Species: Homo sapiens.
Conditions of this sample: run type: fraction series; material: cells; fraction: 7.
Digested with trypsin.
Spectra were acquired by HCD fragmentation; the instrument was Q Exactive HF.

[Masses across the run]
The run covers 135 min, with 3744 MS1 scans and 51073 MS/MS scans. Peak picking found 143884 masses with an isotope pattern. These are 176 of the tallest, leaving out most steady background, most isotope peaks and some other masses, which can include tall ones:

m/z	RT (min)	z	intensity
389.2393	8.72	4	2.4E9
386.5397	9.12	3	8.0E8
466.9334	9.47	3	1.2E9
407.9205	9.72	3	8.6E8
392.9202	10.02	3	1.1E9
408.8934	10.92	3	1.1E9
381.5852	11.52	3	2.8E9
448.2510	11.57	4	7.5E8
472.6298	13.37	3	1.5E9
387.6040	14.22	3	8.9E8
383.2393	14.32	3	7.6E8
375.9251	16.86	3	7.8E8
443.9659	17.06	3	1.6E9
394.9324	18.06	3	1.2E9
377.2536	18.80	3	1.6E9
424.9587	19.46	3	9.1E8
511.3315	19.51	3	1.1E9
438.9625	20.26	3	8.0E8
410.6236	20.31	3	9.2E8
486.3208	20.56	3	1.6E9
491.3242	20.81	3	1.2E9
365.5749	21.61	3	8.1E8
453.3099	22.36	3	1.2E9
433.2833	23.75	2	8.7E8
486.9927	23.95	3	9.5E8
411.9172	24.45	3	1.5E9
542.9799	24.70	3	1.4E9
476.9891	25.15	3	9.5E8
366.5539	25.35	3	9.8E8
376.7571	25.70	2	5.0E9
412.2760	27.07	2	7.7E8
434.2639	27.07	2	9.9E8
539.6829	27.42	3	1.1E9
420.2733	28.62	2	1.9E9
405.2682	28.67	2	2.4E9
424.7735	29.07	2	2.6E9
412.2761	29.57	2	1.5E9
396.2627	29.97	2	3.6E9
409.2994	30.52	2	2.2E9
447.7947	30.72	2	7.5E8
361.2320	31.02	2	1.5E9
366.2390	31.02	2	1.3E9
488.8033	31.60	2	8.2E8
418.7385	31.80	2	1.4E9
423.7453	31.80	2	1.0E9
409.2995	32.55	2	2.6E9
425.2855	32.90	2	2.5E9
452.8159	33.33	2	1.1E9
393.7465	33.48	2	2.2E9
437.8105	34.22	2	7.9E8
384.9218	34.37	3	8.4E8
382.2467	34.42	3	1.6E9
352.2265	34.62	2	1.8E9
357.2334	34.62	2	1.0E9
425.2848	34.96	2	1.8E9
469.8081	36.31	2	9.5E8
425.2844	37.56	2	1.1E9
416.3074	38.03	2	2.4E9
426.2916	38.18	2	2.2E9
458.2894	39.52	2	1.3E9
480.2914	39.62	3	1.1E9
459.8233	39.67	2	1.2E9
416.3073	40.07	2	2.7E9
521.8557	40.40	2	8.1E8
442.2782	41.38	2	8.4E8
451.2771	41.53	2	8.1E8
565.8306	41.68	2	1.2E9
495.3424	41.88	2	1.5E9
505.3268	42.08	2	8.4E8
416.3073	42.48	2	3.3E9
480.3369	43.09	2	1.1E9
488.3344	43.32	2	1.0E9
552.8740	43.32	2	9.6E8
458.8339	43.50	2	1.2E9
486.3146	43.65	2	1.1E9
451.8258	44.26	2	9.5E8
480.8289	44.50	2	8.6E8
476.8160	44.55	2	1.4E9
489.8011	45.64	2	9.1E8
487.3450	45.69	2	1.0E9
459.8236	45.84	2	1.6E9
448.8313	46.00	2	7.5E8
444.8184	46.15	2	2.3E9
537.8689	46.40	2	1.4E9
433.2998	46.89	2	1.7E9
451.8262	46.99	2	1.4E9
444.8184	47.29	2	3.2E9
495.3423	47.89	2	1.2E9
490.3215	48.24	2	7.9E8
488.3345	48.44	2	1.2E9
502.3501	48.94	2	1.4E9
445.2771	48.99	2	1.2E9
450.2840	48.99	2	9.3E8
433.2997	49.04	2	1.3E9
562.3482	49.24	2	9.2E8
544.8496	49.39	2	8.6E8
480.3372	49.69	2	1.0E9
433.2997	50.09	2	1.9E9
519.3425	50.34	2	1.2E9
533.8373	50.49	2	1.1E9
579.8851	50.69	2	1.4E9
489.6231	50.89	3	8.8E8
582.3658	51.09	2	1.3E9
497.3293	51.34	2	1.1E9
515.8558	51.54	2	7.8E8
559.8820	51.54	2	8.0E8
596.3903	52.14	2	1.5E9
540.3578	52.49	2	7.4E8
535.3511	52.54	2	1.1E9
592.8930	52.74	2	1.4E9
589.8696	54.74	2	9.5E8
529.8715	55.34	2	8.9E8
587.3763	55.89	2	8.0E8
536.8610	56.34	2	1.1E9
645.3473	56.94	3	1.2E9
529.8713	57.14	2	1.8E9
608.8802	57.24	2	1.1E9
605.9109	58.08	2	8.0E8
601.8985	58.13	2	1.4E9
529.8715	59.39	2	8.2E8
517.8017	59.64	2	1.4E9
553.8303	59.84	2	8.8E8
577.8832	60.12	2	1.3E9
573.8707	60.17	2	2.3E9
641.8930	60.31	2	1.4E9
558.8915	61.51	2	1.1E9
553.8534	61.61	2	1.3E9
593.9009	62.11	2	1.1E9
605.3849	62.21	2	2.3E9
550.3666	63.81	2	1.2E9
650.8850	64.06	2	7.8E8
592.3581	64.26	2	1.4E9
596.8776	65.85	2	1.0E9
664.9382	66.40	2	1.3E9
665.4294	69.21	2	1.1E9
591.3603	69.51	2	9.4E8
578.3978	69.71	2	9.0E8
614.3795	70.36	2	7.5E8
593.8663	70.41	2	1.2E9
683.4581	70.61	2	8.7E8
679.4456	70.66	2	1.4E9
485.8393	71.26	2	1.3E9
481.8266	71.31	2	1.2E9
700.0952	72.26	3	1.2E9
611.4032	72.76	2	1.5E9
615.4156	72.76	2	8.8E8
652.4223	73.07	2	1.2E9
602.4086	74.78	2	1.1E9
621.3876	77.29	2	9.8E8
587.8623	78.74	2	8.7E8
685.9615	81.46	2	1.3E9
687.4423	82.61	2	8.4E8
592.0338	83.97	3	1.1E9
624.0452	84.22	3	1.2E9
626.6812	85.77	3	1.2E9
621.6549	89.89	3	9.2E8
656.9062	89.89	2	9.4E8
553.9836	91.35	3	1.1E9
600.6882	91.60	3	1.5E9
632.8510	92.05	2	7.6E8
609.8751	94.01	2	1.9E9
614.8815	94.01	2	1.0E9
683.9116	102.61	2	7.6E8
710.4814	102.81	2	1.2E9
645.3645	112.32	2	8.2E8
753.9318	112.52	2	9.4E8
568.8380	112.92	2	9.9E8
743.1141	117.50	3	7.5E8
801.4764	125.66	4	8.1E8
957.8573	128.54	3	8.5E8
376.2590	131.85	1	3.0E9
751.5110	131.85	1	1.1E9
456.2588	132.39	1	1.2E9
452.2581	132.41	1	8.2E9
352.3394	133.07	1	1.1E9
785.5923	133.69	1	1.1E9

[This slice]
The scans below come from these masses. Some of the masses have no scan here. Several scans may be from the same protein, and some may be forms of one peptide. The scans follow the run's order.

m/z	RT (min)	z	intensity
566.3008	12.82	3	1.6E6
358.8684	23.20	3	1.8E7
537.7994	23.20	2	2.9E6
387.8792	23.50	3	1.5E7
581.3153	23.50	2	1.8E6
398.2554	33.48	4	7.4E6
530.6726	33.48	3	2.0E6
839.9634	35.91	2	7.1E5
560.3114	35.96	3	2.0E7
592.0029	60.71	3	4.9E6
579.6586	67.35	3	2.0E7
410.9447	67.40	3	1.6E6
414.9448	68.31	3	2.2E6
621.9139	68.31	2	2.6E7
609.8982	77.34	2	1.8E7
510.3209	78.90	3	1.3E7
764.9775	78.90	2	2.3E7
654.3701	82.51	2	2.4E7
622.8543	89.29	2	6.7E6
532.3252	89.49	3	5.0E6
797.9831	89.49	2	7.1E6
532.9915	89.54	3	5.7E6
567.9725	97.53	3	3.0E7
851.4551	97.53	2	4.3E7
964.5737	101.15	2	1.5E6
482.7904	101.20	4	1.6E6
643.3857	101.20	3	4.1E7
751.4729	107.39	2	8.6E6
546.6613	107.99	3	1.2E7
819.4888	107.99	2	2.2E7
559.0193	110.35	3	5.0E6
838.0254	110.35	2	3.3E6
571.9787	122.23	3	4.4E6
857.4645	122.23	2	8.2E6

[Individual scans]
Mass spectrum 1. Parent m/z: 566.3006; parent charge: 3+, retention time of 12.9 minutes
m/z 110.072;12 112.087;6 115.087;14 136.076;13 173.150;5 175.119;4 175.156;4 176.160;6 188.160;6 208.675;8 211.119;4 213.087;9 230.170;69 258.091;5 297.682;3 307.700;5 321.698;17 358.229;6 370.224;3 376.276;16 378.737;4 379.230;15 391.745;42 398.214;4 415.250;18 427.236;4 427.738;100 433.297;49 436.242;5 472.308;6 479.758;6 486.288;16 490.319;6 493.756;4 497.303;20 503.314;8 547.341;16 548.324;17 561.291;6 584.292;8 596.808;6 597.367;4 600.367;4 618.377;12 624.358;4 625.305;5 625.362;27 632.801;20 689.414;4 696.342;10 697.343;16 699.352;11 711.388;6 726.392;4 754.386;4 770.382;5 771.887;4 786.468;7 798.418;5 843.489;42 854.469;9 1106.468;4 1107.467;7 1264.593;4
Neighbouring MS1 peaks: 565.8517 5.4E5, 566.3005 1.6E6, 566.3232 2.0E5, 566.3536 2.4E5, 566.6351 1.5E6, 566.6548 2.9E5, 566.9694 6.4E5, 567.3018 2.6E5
Peptide: [+229.1629]-QRPC[+57.0215]QSYN[+0.9840]GK[+229.1629] (confidence 0.99)
Protein: Tetraspanin-8 (TSPAN8, P19075)
Fragment annotation:
  376.276 y1
  433.297 y2
  548.324 y3
  711.388 y4
  798.418 y5
  358.229 b1
  493.756 b6(2+)
  1264.593 b8
  632.801 b8(2+)
  497.303 b2-NH3
  297.682 b3-NH3(2+)
  754.386 b4-NH3
  112.087 imm. R-NH3
  136.076 imm. Y
  230.170 whole tag

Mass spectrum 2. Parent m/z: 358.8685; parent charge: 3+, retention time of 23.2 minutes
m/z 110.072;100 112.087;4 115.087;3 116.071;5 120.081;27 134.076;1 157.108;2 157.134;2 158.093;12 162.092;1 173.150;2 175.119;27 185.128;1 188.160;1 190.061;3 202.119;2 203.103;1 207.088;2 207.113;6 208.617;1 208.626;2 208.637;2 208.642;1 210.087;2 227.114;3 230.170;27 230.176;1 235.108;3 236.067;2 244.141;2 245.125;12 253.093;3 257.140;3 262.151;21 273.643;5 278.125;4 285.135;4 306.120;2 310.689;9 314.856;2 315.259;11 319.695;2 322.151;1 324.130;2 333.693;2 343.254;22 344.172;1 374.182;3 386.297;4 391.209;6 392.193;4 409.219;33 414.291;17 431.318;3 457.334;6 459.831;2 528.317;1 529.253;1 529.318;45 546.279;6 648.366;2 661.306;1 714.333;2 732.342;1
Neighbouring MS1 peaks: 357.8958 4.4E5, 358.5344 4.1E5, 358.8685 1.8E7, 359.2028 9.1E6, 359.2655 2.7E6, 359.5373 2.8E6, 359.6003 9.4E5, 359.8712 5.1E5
Peptide: [+229.1629]-LADHFSR (confidence 0.99)
Protein: F-actin-uncapping protein LRRC16A (CARMIL1, Q5VZK9)
Fragment annotation:
  175.119 y1
  262.151 y2
  409.219 y3
  546.279 y4
  273.643 y4(2+)
  661.306 y5
  732.342 y6
  343.254 b1
  414.291 b2
  529.318 b3
  333.693 b4(2+)
  157.108 y1-H2O
  158.093 y1-NH3
  244.141 y2-H2O
  245.125 y2-NH3
  391.209 y3-H2O
  392.193 y3-NH3
  529.253 y4-NH3
  322.151 y5-H2O(2+)
  714.333 y6-H2O
  648.366 b4-H2O
  315.259 a1
  386.297 a2
  207.113 int FS-CO
  235.108 int FS
  253.093 int DH
  257.140 int HF-CO
  285.135 int HF
  324.130 int ADH
  110.072 imm. H
  112.087 imm. R-NH3
  120.081 imm. F
  230.170 whole tag

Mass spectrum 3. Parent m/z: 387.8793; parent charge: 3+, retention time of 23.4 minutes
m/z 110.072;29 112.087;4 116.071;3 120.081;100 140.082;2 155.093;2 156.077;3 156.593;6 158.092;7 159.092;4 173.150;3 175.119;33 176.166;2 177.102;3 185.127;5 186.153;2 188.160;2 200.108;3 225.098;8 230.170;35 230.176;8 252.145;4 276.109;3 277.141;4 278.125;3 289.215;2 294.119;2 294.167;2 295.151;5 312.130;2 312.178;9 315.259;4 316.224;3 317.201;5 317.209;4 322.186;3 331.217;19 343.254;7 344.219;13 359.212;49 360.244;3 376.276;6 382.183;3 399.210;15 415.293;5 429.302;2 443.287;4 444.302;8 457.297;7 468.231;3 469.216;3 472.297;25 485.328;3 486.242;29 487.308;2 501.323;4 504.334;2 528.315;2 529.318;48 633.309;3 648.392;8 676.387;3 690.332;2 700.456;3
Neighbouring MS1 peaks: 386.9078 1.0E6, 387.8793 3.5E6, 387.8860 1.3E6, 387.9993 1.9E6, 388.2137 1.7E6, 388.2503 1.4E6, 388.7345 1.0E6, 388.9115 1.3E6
Peptide: [+229.1629]-ELGFSSHR (confidence 0.99)
Protein: RNA cytidine acetyltransferase (NAT10, Q9H0A0)
Fragment annotation:
  175.119 y1
  312.178 y2
  156.593 y2(2+)
  399.210 y3
  200.108 y3(2+)
  486.242 y4
  633.309 y5
  690.332 y6
  359.212 b1
  472.297 b2
  529.318 b3
  676.387 b4
  158.092 y1-NH3
  294.167 y2-H2O
  295.151 y2-NH3
  382.183 y3-NH3
  468.231 y4-H2O
  469.216 y4-NH3
  331.217 a1
  444.302 a2
  501.323 a3
  648.392 a4
  225.098 int SH
  294.119 int SSH-H2O
  312.130 int SSH
  110.072 imm. H
  112.087 imm. R-NH3
  120.081 imm. F
  230.170 whole tag

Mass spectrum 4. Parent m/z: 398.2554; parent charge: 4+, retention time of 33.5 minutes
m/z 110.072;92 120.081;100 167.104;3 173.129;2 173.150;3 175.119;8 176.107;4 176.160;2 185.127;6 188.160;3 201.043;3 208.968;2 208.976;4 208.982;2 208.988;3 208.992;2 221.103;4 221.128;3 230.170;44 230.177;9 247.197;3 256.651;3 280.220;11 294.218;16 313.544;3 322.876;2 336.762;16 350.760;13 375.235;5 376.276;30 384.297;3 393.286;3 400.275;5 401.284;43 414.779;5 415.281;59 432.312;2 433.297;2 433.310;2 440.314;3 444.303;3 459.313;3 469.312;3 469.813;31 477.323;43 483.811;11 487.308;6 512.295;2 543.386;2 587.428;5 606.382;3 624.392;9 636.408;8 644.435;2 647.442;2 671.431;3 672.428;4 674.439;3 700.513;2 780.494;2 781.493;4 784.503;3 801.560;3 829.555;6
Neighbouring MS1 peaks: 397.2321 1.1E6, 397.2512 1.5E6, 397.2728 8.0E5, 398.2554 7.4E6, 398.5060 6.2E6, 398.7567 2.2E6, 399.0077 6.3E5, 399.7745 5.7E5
Peptide: [+229.1629]-K[+229.1629]LEHFTK[+229.1629] (confidence 0.99)
Protein: F-actin-uncapping protein LRRC16A (CARMIL1, Q5VZK9)
Fragment annotation:
  376.276 y1
  477.323 y2
  624.392 y3
  587.428 b1
  294.218 b1(2+)
  700.513 b2
  350.760 b2(2+)
  829.555 b3
  415.281 b3(2+)
  483.811 b4(2+)
  322.876 b4(3+)
  459.313 y2-H2O
  606.382 y3-H2O
  801.560 a3
  110.072 imm. H
  120.081 imm. F
  230.170 whole tag

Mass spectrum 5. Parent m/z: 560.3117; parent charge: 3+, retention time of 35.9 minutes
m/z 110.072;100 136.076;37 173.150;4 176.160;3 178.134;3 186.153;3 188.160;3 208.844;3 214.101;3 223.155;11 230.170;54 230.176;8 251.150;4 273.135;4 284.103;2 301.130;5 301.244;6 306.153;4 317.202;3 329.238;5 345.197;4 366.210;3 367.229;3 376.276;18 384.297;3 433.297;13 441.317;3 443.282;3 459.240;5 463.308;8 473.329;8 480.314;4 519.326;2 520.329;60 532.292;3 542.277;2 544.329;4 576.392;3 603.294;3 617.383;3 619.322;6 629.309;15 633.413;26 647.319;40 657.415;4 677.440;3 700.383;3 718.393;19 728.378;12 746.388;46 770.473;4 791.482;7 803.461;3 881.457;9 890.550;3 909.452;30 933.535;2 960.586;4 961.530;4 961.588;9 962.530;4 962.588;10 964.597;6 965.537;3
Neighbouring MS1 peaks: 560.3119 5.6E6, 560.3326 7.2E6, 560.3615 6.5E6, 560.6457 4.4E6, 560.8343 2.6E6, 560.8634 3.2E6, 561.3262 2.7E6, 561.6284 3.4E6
Peptide: [+229.1629]-DNTSVYHISGK[+229.1629] (confidence 0.99)
Protein: Structural maintenance of chromosomes protein 4 (SMC4, Q9NTJ3)
Fragment annotation:
  376.276 y1
  433.297 y2
  520.329 y3
  633.413 y4
  770.473 y5
  933.535 y6
  345.197 b1
  459.240 b2
  647.319 b4
  746.388 b5
  909.452 b6
  542.277 b3-H2O
  629.309 b4-H2O
  728.378 b5-H2O
  317.202 a1
  532.292 a3
  619.322 a4
  718.393 a5
  881.457 a6
  223.155 int HI-CO
  251.150 int HI
  273.135 int YH-CO
  301.130 int YH
  110.072 imm. H
  136.076 imm. Y
  230.170 whole tag

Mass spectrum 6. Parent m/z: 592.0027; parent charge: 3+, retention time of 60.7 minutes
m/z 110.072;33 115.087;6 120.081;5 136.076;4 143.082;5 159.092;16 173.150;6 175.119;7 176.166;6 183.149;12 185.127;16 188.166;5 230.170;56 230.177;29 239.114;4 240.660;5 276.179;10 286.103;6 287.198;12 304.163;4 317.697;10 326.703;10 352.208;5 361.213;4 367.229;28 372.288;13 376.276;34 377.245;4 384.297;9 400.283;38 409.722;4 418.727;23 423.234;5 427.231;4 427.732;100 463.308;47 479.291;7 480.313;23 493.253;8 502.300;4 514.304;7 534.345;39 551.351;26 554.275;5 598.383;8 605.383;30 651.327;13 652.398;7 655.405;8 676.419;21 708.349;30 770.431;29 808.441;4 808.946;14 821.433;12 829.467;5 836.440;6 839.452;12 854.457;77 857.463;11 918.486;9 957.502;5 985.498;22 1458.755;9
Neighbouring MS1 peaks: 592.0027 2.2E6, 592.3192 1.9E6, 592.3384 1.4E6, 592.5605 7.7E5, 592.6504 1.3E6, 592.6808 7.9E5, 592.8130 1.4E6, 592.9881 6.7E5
Peptide: [+229.1629]-HLATSDMLAAASK[+229.1629] (confidence 0.99)
Protein: Endoplasmic reticulum metallopeptidase 1 (ERMP1, Q7Z2K6)
Fragment annotation:
  376.276 y1
  463.308 y2
  534.345 y3
  605.383 y4
  676.419 y5
  367.229 b1
  480.313 b2
  240.660 b2(2+)
  551.351 b3
  276.179 b3(2+)
  652.398 b4
  326.703 b4(2+)
  854.457 b6
  427.732 b6(2+)
  985.498 b7
  493.253 b7(2+)
  317.697 b4-H2O(2+)
  361.213 b5-H2O(2+)
  836.440 b6-H2O
  418.727 b6-H2O(2+)
  957.502 a7
  115.087 int AA-CO
  143.082 int AA
  185.127 int LA
  110.072 imm. H
  230.170 whole tag

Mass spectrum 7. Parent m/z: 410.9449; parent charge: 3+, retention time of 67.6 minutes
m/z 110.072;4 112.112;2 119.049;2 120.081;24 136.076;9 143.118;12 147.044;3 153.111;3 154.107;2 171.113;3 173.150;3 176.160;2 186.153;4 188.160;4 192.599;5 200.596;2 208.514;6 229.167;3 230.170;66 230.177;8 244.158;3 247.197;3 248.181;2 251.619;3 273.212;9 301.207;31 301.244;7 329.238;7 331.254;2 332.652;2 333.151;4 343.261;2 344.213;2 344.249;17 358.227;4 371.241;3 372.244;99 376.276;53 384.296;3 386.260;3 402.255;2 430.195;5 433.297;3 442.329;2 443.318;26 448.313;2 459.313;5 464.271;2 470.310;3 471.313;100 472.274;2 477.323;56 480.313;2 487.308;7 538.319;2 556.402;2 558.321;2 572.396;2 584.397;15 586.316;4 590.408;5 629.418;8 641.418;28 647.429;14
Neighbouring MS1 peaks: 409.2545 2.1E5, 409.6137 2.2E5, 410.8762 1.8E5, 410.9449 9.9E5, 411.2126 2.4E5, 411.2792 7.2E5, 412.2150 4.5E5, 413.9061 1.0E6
Peptide: [+229.1629]-AAVIGLTK[+229.1629] (confidence 0.99)
Protein: Dehydrogenase/reductase SDR family member 6 (BDH2, Q9BUT1)
Fragment annotation:
  376.276 y1
  477.323 y2
  590.408 y3
  647.429 y4
  301.207 b1
  372.244 b2
  471.313 b3
  584.397 b4
  641.418 b5
  459.313 y2-H2O
  572.396 y3-H2O
  629.418 y4-H2O
  273.212 a1
  344.249 a2
  443.318 a3
  556.402 a4
  143.118 int AV-CO
  171.113 int AV
  230.170 whole tag

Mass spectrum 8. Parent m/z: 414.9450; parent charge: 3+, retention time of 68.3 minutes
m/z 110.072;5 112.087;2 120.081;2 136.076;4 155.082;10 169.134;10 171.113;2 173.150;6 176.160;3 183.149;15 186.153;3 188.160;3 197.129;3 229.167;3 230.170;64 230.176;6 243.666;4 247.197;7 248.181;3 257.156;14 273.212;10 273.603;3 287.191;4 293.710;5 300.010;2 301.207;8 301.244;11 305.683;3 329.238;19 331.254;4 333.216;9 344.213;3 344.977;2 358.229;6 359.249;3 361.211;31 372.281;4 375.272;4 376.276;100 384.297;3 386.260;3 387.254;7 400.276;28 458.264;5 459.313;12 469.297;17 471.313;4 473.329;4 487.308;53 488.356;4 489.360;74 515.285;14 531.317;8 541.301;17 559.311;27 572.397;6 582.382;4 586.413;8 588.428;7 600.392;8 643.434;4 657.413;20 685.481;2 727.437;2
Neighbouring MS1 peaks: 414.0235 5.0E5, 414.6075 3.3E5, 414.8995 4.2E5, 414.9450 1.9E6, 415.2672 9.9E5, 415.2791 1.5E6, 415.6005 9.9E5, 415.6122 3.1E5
Peptide: [+229.1629]-VASLGPIK[+229.1629] (confidence 0.99)
Protein: Protein arginine methyltransferase NDUFAF7, mitochondrial (NDUFAF7, Q7L592)
Fragment annotation:
  376.276 y1
  489.360 y2
  586.413 y3
  293.710 y3(2+)
  643.434 y4
  329.238 b1
  400.276 b2
  487.308 b3
  600.392 b4
  657.413 b5
  359.249 y1-NH3
  469.297 b3-H2O
  582.382 b4-H2O
  301.244 a1
  372.281 a2
  459.313 a3
  572.397 a4
  155.082 int GP
  171.113 int LG
  230.170 whole tag

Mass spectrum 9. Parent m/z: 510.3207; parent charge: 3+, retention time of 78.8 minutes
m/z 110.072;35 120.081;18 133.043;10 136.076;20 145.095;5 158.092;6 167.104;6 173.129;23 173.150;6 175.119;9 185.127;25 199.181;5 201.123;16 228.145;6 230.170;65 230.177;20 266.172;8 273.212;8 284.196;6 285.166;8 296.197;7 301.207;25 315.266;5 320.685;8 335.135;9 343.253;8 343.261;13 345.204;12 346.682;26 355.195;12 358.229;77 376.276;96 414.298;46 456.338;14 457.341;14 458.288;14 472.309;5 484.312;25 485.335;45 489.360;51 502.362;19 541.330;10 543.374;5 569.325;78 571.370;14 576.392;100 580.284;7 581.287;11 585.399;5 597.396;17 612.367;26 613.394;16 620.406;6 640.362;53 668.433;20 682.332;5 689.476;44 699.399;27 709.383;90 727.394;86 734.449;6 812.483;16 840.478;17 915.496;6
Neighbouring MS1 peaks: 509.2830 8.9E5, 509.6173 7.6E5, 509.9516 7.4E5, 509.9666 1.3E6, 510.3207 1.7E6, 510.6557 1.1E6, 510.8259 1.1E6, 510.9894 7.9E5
Peptide: [+229.1629]-AGPNASIISLK[+229.1629] (confidence 0.99)
Protein: RNA cytidine acetyltransferase (NAT10, Q9H0A0)
Fragment annotation:
  376.276 y1
  489.360 y2
  576.392 y3
  689.476 y4
  301.207 b1
  358.229 b2
  569.325 b4
  640.362 b5
  727.394 b6
  840.478 b7
  472.309 y7-NH3(2+)
  709.383 b6-H2O
  273.212 a1
  541.330 a4
  612.367 a5
  699.399 a6
  812.483 a7
  173.129 int SI-CO
  201.123 int SI
  230.170 whole tag

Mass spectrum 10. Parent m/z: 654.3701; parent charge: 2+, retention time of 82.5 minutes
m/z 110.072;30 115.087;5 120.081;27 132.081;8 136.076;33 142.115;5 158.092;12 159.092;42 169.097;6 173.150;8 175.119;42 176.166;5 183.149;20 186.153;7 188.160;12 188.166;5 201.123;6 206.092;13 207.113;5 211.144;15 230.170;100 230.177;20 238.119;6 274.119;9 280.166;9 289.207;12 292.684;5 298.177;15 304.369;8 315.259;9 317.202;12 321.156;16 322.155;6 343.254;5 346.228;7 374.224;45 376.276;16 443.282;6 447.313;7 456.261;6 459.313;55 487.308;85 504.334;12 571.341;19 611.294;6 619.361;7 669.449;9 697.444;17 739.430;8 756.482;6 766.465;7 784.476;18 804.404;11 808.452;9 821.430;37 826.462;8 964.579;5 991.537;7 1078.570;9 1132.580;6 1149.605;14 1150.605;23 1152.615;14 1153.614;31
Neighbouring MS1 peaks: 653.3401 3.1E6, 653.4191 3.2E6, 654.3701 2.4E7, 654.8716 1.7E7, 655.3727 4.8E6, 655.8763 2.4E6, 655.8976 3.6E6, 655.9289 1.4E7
Peptide: [+229.1629]-SGIPISWYR (confidence 0.99)
Protein: Protein arginine methyltransferase NDUFAF7, mitochondrial (NDUFAF7, Q7L592)
Fragment annotation:
  175.119 y1
  611.294 y4
  821.430 y6
  991.537 y8
  317.202 b1
  374.224 b2
  487.308 b3
  697.444 b5
  784.476 b6
  158.092 y1-NH3
  321.156 y2-NH3
  804.404 y6-NH3
  766.465 b6-H2O
  289.207 a1
  346.228 a2
  459.313 a3
  669.449 a5
  756.482 a6
  183.149 int IP-CO
  201.123 int IS
  211.144 int IP
  274.119 int SW
  280.166 int PIS-H2O
  298.177 int PIS
  136.076 imm. Y
  159.092 imm. W
  230.170 whole tag

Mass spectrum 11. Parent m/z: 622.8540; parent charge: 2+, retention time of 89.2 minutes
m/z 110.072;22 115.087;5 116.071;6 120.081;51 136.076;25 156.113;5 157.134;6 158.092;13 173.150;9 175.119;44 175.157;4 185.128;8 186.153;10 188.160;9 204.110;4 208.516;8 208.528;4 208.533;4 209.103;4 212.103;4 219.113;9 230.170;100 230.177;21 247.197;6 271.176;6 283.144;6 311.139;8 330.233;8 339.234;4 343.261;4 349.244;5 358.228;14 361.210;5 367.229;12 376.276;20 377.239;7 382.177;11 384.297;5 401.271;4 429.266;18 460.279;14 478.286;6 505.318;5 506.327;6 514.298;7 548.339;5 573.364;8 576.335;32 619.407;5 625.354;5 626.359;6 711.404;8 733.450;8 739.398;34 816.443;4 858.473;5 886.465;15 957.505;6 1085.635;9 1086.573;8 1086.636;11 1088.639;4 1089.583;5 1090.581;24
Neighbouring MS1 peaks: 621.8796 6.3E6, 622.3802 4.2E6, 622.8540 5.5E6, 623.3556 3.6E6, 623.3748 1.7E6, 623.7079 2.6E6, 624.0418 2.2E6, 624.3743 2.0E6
Peptide: [+229.1629]-QAFYFALR (confidence 0.99)
Protein: Structural maintenance of chromosomes protein 4 (SMC4, Q9NTJ3)
Fragment annotation:
  175.119 y1
  816.443 y6
  358.228 b1
  429.266 b2
  576.335 b3
  739.398 b4
  886.465 b5
  957.505 b6
  158.092 y1-NH3
  271.176 y2-NH3
  330.233 a1
  401.271 a2
  548.339 a3
  711.404 a4
  858.473 a5
  382.177 int AFY
  120.081 imm. F
  136.076 imm. Y
  230.170 whole tag

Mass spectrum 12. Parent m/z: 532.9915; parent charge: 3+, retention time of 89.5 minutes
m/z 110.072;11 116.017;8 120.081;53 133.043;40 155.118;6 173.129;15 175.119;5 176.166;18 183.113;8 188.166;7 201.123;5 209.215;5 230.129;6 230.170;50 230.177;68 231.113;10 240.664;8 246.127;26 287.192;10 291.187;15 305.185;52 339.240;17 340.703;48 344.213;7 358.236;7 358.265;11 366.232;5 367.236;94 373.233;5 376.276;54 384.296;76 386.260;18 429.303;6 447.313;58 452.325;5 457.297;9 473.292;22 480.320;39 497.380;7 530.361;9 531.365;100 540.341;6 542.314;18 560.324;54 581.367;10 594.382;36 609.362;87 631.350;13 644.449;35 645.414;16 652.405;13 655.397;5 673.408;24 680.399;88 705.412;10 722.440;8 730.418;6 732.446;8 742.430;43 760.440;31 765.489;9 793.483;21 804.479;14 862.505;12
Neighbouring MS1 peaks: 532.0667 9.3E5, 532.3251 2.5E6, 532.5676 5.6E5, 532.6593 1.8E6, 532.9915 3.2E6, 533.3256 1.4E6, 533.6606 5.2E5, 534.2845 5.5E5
Peptide: [+229.1629]-GVSSLSIQFAK[+229.1629] as its M+2 isotope (confidence 0.99)
Protein: F-actin-uncapping protein LRRC16A (CARMIL1, Q5VZK9)
Fragment annotation:
  376.276 y1
  447.313 y2
  594.382 y3
  722.440 y4
  287.192 b1
  386.260 b2
  473.292 b3
  560.324 b4
  673.408 b5
  760.440 b6
  429.303 y2-H2O
  705.412 y4-NH3
  542.314 b4-H2O
  655.397 b5-H2O
  742.430 b6-H2O
  358.265 a2
  645.414 a5
  732.446 a6
  120.081 imm. F
  230.170 whole tag

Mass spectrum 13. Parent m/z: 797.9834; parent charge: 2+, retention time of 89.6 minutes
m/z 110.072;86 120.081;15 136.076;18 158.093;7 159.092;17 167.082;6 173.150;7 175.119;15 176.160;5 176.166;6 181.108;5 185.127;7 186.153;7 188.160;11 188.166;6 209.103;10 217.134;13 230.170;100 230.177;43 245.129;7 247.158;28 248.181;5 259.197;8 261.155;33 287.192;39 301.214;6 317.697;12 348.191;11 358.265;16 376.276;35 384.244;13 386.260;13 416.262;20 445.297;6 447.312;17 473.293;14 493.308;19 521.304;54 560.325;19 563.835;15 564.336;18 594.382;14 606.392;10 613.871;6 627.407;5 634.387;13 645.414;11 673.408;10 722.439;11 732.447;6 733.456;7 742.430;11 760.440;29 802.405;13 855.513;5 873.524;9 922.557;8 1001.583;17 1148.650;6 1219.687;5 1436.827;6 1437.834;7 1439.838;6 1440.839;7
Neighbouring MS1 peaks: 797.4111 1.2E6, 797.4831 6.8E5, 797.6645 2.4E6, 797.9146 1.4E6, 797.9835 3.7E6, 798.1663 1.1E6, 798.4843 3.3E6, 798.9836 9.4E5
Peptide: [+229.1629]-GVSSLSIQFAK[+229.1629] (confidence 0.99)
Protein: F-actin-uncapping protein LRRC16A (CARMIL1, Q5VZK9)
Fragment annotation:
  376.276 y1
  447.312 y2
  594.382 y3
  722.439 y4
  922.557 y6
  287.192 b1
  386.260 b2
  473.293 b3
  560.325 b4
  673.408 b5
  760.440 b6
  873.524 b7
  1001.583 b8
  1148.650 b9
  1219.687 b10
  742.430 b6-H2O
  855.513 b7-H2O
  259.197 a1
  358.265 a2
  445.297 a3
  645.414 a5
  732.447 a6
  120.081 imm. F
  230.170 whole tag
Probable second peptide in the scan: [+229.1629]-GPHLVQSDGTVPFWAHAGNAIPSSDQIR (4+, m/z 797.41): y1 175.119, b2 384.244, y3 416.262, b3 521.304, b4 634.387, b5 733.456, y7 802.405

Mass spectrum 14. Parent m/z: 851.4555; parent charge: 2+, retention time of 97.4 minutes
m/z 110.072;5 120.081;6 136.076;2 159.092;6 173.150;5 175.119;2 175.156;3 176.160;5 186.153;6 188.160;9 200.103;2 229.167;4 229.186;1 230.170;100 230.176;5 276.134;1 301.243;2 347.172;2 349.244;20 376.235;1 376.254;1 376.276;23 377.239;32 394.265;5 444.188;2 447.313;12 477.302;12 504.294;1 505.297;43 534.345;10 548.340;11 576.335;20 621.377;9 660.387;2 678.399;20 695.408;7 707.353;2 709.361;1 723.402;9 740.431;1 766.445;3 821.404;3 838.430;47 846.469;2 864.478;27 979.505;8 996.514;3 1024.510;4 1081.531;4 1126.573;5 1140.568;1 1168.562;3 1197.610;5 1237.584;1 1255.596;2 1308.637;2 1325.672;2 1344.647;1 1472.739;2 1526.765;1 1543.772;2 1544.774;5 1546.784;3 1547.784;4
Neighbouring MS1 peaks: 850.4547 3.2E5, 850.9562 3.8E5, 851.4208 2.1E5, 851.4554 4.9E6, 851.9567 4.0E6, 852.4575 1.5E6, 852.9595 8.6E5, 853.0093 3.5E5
Peptide: [+229.1629]-FQAFDWGSSAK[+229.1629] (confidence 0.99)
Protein: Lysosomal acid lipase/cholesteryl ester hydrolase (LIPA, P38571)
Fragment annotation:
  376.276 y1
  447.313 y2
  534.345 y3
  621.377 y4
  678.399 y5
  864.478 y6
  979.505 y7
  1126.573 y8
  1197.610 y9
  1325.672 y10
  377.239 b1
  505.297 b2
  576.335 b3
  723.402 b4
  838.430 b5
  1024.510 b6
  1081.531 b7
  1168.562 b8
  1255.596 b9
  660.387 y5-H2O
  846.469 y6-H2O
  821.404 b5-NH3
  1237.584 b9-H2O
  349.244 a1
  477.302 a2
  548.340 a3
  695.408 a4
  996.514 a6
  1140.568 a8
  200.103 int QA
  347.172 int QAF
  120.081 imm. F
  159.092 imm. W
  230.170 whole tag

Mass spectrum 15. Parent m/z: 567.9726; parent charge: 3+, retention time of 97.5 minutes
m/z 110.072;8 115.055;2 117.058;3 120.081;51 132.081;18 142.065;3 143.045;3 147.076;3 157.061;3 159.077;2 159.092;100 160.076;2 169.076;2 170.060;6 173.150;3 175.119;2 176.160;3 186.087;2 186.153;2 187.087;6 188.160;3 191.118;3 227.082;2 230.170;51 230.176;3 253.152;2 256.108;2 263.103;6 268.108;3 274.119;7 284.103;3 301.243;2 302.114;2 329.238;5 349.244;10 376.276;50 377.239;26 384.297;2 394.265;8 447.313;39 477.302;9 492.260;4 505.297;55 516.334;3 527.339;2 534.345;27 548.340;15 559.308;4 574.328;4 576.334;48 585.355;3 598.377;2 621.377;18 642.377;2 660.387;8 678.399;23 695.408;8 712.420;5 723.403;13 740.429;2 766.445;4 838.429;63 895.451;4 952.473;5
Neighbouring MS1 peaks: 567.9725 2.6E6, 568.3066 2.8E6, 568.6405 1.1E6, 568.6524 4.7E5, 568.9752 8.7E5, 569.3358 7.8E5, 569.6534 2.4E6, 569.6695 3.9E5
Same neutral mass as scan 14, in a different charge state and at about the same time. Recurring here: that scan's b3, b4, b5, y1, y2, y3, y4 and y5.
Peptide: [+229.1629]-FQAFDWGSSAK[+229.1629] (confidence 0.99)
Protein: Lysosomal acid lipase/cholesteryl ester hydrolase (LIPA, P38571)
Fragment annotation:
  376.276 y1
  447.313 y2
  534.345 y3
  621.377 y4
  678.399 y5
  377.239 b1
  505.297 b2
  576.334 b3
  723.403 b4
  838.429 b5
  516.334 y3-H2O
  660.387 y5-H2O
  559.308 b3-NH3
  349.244 a1
  477.302 a2
  548.340 a3
  695.408 a4
  159.077 int SA
  263.103 int FD
  274.119 int DW-CO
  302.114 int DW
  120.081 imm. F
  159.092 imm. W
  230.170 whole tag

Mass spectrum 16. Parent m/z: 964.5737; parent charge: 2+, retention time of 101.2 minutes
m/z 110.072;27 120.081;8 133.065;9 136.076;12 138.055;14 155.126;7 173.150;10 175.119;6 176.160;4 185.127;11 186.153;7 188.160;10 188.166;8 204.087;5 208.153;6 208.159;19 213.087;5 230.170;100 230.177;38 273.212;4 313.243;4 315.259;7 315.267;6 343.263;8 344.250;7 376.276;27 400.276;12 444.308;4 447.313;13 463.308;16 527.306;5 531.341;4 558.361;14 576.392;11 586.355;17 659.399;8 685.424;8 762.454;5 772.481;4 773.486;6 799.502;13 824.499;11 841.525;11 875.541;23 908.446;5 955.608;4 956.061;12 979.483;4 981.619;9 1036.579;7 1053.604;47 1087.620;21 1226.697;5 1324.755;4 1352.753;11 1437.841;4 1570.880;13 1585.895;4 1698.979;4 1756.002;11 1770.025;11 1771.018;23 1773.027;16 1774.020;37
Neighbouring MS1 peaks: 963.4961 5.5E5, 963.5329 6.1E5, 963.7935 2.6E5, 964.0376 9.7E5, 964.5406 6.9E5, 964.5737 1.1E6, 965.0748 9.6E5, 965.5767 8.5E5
Peptide: [+229.1629]-LGWVRPDLGELSK[+229.1629] (confidence 0.99)
Protein: NADH dehydrogenase [ubiquinone] 1 alpha subcomplex subunit 8 (NDUFA8, P51970)
Fragment annotation:
  376.276 y1
  463.308 y2
  576.392 y3
  762.454 y5
  875.541 y6
  1087.620 y8
  1585.895 y12
  400.276 b2
  586.355 b3
  685.424 b4
  841.525 b5
  1053.604 b7
  527.306 b7(2+)
  1352.753 b10
  1226.697 y9-NH3
  824.499 b5-NH3
  1036.579 b7-NH3
  315.259 a1
  558.361 a3
  1324.755 a10
  956.061 prec-NH3(2+)
  230.170 whole tag

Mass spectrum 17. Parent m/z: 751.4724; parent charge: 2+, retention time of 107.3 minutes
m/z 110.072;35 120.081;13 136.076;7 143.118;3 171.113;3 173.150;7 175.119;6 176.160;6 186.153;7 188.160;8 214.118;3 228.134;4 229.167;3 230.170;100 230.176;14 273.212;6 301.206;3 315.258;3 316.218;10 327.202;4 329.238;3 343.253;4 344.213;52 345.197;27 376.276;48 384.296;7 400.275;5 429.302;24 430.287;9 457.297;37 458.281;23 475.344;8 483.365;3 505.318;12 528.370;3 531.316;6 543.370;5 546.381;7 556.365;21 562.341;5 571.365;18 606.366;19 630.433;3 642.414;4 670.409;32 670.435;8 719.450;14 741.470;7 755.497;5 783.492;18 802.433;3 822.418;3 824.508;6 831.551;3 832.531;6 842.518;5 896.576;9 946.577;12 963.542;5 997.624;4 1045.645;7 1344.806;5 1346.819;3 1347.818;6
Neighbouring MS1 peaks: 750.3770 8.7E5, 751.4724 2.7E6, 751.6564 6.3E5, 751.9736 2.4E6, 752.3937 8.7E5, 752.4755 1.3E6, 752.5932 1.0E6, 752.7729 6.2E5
Peptide: [+229.1629]-NIVNLLTEK[+229.1629] (confidence 0.99)
Protein: ATP-binding cassette sub-family B member 6 (ABCB6, Q9NP58)
Fragment annotation:
  376.276 y1
  505.318 y2
  606.366 y3
  719.450 y4
  832.531 y5
  946.577 y6
  1045.645 y7
  344.213 b1
  457.297 b2
  556.365 b3
  670.409 b4
  783.492 b5
  896.576 b6
  997.624 b7
  316.218 a1
  429.302 a2
  528.370 a3
  642.414 a4
  755.497 a5
  214.118 int VN
  228.134 int NL
  327.202 int IVN
  230.170 whole tag
Probable second peptide in the scan: [+229.1629]-DLIVATIAVK[+229.1629] (2+, m/z 750.99): b2 458.281, y2 475.344, y3 546.381, b3 571.365, b4 670.435, b5 741.470, y6 831.551, b6 842.518

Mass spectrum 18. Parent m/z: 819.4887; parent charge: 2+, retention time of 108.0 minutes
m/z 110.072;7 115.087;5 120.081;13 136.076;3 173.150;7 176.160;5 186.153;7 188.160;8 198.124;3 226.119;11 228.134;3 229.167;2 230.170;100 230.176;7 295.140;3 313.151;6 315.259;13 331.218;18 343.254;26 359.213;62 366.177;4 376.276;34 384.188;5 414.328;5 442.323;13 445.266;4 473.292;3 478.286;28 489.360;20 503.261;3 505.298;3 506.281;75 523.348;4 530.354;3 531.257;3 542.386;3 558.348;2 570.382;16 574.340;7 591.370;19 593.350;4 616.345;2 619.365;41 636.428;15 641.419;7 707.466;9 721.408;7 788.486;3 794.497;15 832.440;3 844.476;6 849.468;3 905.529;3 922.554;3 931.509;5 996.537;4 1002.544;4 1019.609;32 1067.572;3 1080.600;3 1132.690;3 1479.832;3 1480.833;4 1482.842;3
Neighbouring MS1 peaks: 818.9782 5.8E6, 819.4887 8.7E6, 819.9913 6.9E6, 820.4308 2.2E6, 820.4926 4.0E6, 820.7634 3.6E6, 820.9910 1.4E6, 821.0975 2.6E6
Peptide: [+229.1629]-EFLPQSAFLK[+229.1629] (confidence 0.99)
Protein: Lysosomal acid lipase/cholesteryl ester hydrolase (LIPA, P38571)
Fragment annotation:
  376.276 y1
  489.360 y2
  636.428 y3
  707.466 y4
  794.497 y5
  922.554 y6
  1019.609 y7
  1132.690 y8
  359.213 b1
  506.281 b2
  619.365 b3
  844.476 b5
  931.509 b6
  1002.544 b7
  905.529 y6-NH3
  331.218 a1
  478.286 a2
  591.370 a3
  198.124 int PQ-CO
  226.119 int PQ
  295.140 int PQS-H2O
  313.151 int PQS
  384.188 int PQSA
  531.257 int PQSAF
  120.081 imm. F
  230.170 whole tag

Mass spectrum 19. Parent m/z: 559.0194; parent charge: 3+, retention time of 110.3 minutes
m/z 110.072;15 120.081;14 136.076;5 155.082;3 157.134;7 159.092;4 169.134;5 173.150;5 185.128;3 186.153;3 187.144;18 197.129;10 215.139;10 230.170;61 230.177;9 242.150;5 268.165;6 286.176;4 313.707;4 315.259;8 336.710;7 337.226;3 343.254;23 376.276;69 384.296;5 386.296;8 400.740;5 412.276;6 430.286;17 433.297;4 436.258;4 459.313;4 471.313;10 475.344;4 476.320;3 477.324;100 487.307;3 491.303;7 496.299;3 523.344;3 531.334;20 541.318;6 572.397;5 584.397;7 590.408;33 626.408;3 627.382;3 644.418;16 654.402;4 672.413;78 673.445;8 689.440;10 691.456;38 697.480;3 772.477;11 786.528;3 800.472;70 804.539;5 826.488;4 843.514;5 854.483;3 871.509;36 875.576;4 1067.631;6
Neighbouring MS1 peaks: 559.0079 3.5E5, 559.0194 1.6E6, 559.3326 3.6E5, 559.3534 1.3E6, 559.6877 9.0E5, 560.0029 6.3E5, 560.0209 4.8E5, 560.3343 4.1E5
Peptide: [+229.1629]-LSEIQALTLTK[+229.1629] (confidence 0.99)
Protein: Protein arginine methyltransferase NDUFAF7, mitochondrial (NDUFAF7, Q7L592)
Fragment annotation:
  376.276 y1
  477.324 y2
  590.408 y3
  691.456 y4
  804.539 y5
  875.576 y6
  343.254 b1
  430.286 b2
  672.413 b4
  800.472 b5
  871.509 b6
  459.313 y2-H2O
  572.397 y3-H2O
  673.445 y4-H2O
  337.226 y4-H2O(2+)
  786.528 y5-H2O
  412.276 b2-H2O
  541.318 b3-H2O
  654.402 b4-H2O
  854.483 b6-NH3
  1067.631 b8-H2O
  315.259 a1
  531.334 a3
  644.418 a4
  772.477 a5
  843.514 a6
  157.134 int AL-CO
  185.128 int AL
  187.144 int LT-CO
  197.129 int LT-H2O
  215.139 int LT
  242.150 int IQ
  268.165 int ALT-H2O
  286.176 int ALT
  230.170 whole tag

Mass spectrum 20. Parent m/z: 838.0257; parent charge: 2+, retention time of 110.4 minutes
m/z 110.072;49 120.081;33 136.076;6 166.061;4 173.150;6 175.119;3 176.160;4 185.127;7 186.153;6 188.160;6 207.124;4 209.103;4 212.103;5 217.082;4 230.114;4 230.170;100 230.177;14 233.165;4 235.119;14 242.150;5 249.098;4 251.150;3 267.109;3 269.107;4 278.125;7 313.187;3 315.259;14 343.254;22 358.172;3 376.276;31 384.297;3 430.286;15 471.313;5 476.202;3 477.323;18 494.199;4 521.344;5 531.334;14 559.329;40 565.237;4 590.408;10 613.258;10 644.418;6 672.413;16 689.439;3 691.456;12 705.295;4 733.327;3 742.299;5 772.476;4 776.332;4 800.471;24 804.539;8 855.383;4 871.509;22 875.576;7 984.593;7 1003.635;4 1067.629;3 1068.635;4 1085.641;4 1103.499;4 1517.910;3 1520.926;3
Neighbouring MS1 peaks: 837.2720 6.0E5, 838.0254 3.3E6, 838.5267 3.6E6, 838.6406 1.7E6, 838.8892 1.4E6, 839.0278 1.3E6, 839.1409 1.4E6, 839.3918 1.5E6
Same neutral mass as scan 19, at another charge and at about the same time. The peaks in common include that scan's b5, b6, y1, y2, y3, y4, y5 and y6.
Peptide: [+229.1629]-LSEIQALTLTK[+229.1629] (confidence 0.99)
Protein: Protein arginine methyltransferase NDUFAF7, mitochondrial (NDUFAF7, Q7L592)
Fragment annotation:
  376.276 y1
  477.323 y2
  590.408 y3
  691.456 y4
  804.539 y5
  875.576 y6
  1003.635 y7
  343.254 b1
  430.286 b2
  559.329 b3
  672.413 b4
  800.471 b5
  871.509 b6
  984.593 b7
  1085.641 b8
  1067.629 b8-H2O
  315.259 a1
  531.334 a3
  644.418 a4
  772.476 a5
  185.127 int AL
  217.082 int SE
  242.150 int IQ
  313.187 int IQA
  230.170 whole tag
  1068.635 b8-H2O+i

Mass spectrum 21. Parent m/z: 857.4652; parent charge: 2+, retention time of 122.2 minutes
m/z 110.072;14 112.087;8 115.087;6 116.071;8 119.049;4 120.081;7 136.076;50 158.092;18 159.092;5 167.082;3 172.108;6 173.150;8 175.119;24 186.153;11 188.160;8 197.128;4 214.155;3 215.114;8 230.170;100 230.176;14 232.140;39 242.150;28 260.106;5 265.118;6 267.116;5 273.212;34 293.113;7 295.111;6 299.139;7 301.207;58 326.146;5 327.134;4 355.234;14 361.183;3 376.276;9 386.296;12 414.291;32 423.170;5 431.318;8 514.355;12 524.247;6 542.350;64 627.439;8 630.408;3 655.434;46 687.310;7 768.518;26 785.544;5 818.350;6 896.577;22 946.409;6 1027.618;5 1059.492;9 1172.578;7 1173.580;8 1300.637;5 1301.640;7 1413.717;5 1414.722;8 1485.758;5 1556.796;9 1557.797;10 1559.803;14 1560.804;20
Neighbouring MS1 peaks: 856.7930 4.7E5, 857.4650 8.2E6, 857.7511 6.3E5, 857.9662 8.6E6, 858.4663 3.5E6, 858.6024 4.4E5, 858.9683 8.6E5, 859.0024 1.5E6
Peptide: [+229.1629]-ALQLLQMYYEGR (confidence 0.99)
Protein: RNA cytidine acetyltransferase (NAT10, Q9H0A0)
Fragment annotation:
  175.119 y1
  232.140 y2
  361.183 y3
  524.247 y4
  687.310 y5
  818.350 y6
  946.409 y7
  1059.492 y8
  1172.578 y9
  1300.637 y10
  1413.717 y11
  301.207 b1
  414.291 b2
  542.350 b3
  655.434 b4
  768.518 b5
  896.577 b6
  1027.618 b7
  158.092 y1-NH3
  215.114 y2-NH3
  273.212 a1
  386.296 a2
  514.355 a3
  627.439 a4
  214.155 int LQ-CO
  242.150 int LQ
  260.106 int QM
  265.118 int YE-CO
  267.116 int MY-CO
  293.113 int YE
  295.111 int MY
  299.139 int YY-CO
  327.134 int YY
  355.234 int LQL
  423.170 int QMY
  112.087 imm. R-NH3
  136.076 imm. Y
  230.170 whole tag
  1173.580 y9+i
  1301.640 y10+i

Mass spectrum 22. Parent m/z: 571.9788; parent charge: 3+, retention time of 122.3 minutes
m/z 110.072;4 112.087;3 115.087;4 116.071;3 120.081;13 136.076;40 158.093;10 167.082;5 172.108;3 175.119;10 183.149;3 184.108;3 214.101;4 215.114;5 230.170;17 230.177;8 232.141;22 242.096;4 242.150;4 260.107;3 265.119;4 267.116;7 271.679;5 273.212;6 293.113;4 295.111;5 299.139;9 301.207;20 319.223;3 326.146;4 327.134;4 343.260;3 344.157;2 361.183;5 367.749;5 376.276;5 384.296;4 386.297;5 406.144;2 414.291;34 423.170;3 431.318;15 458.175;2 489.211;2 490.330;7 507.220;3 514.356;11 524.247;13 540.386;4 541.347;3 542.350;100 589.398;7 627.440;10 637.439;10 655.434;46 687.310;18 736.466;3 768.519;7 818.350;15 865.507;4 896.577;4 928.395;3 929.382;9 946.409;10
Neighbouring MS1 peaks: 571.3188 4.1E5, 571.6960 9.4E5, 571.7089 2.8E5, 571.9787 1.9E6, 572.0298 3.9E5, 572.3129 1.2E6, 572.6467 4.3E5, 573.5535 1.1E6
The same neutral mass as scan 21, at another charge and at about the same time. The peaks in common include scan 21's b6, y1, y2, y3, y4, y5, y6 and y7.
Peptide: [+229.1629]-ALQLLQMYYEGR (confidence 0.99)
Protein: RNA cytidine acetyltransferase (NAT10, Q9H0A0)
Fragment annotation:
  175.119 y1
  232.141 y2
  361.183 y3
  524.247 y4
  687.310 y5
  344.157 y5(2+)
  818.350 y6
  946.409 y7
  301.207 b1
  414.291 b2
  542.350 b3
  655.434 b4
  768.519 b5
  896.577 b6
  158.093 y1-NH3
  215.114 y2-NH3
  507.220 y4-NH3
  928.395 y7-H2O
  929.382 y7-NH3
  273.212 a1
  386.297 a2
  514.356 a3
  627.440 a4
  242.150 int LQ
  260.107 int QM
  265.119 int YE-CO
  267.116 int MY-CO
  293.113 int YE
  295.111 int MY
  299.139 int YY-CO
  327.134 int YY
  423.170 int QMY
  458.175 int MYY
  112.087 imm. R-NH3
  136.076 imm. Y
  230.170 whole tag

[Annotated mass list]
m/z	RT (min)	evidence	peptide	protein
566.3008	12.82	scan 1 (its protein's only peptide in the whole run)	[+229.1629]-QRPC[+57.0215]QSYN[+0.9840]GK[+229.1629]	TSPAN8 (rests on one peptide)
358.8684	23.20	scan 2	[+229.1629]-LADHFSR	CARMIL1
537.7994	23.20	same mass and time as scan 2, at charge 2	[+229.1629]-LADHFSR	CARMIL1
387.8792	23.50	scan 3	[+229.1629]-ELGFSSHR	NAT10
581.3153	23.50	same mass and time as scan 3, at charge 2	[+229.1629]-ELGFSSHR	NAT10
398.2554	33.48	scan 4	[+229.1629]-K[+229.1629]LEHFTK[+229.1629]	CARMIL1
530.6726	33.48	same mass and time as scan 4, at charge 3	[+229.1629]-K[+229.1629]LEHFTK[+229.1629]	CARMIL1
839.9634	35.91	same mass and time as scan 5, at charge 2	[+229.1629]-DNTSVYHISGK[+229.1629]	SMC4
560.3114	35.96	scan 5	[+229.1629]-DNTSVYHISGK[+229.1629]	SMC4
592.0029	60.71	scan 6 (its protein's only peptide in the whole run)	[+229.1629]-HLATSDMLAAASK[+229.1629]	ERMP1 (rests on one peptide)
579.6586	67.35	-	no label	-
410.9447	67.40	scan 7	[+229.1629]-AAVIGLTK[+229.1629]	BDH2
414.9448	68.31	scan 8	[+229.1629]-VASLGPIK[+229.1629]	NDUFAF7
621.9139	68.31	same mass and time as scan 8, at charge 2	[+229.1629]-VASLGPIK[+229.1629]	NDUFAF7
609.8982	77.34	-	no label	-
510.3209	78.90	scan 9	[+229.1629]-AGPNASIISLK[+229.1629]	NAT10
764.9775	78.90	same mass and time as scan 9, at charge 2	[+229.1629]-AGPNASIISLK[+229.1629]	NAT10
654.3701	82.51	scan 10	[+229.1629]-SGIPISWYR	NDUFAF7
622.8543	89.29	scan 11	[+229.1629]-QAFYFALR	SMC4
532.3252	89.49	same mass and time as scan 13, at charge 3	[+229.1629]-GVSSLSIQFAK[+229.1629]	CARMIL1
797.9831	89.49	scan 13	[+229.1629]-GVSSLSIQFAK[+229.1629]	CARMIL1
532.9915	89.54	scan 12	[+229.1629]-GVSSLSIQFAK[+229.1629] as its M+2 isotope	CARMIL1
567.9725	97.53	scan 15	[+229.1629]-FQAFDWGSSAK[+229.1629]	LIPA
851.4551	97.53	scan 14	[+229.1629]-FQAFDWGSSAK[+229.1629]	LIPA
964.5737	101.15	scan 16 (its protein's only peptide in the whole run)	[+229.1629]-LGWVRPDLGELSK[+229.1629]	NDUFA8 (rests on one peptide)
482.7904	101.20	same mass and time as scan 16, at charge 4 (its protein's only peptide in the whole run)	[+229.1629]-LGWVRPDLGELSK[+229.1629]	NDUFA8 (rests on one peptide)
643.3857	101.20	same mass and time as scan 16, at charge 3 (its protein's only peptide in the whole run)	[+229.1629]-LGWVRPDLGELSK[+229.1629]	NDUFA8 (rests on one peptide)
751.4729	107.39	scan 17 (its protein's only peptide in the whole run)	[+229.1629]-NIVNLLTEK[+229.1629]	ABCB6 (rests on one peptide)
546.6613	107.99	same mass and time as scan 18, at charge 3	[+229.1629]-EFLPQSAFLK[+229.1629]	LIPA
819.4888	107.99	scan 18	[+229.1629]-EFLPQSAFLK[+229.1629]	LIPA
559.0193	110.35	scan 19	[+229.1629]-LSEIQALTLTK[+229.1629]	NDUFAF7
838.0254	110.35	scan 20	[+229.1629]-LSEIQALTLTK[+229.1629]	NDUFAF7
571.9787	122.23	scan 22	[+229.1629]-ALQLLQMYYEGR	NAT10
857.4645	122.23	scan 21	[+229.1629]-ALQLLQMYYEGR	NAT10

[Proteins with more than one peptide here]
- Scans 2, 4, 12 and 13: 3 peptides of F-actin-uncapping protein LRRC16A (CARMIL1, Q5VZK9). These scans cover residues 292-302, 864-870 and 981-987 of its 1371 residues.
- Scans 3, 9, 21 and 22: 3 peptides of RNA cytidine acetyltransferase (NAT10, Q9H0A0). These scans cover residues 62-69, 644-655 and 979-989 of its 1025 residues.
- Scans 5 and 11: 2 peptides of Structural maintenance of chromosomes protein 4 (SMC4, Q9NTJ3). These scans cover residues 192-202 and 706-713 of its 1288 residues.
- Scans 8, 10, 19 and 20: 3 peptides of Protein arginine methyltransferase NDUFAF7, mitochondrial (NDUFAF7, Q7L592). These scans cover residues 161-171, 192-200 and 348-355 of its 441 residues.
- Scans 14, 15 and 18: 2 peptides of Lysosomal acid lipase/cholesteryl ester hydrolase (LIPA, P38571). These scans cover residues 232-241 and 305-315 of its 399 residues.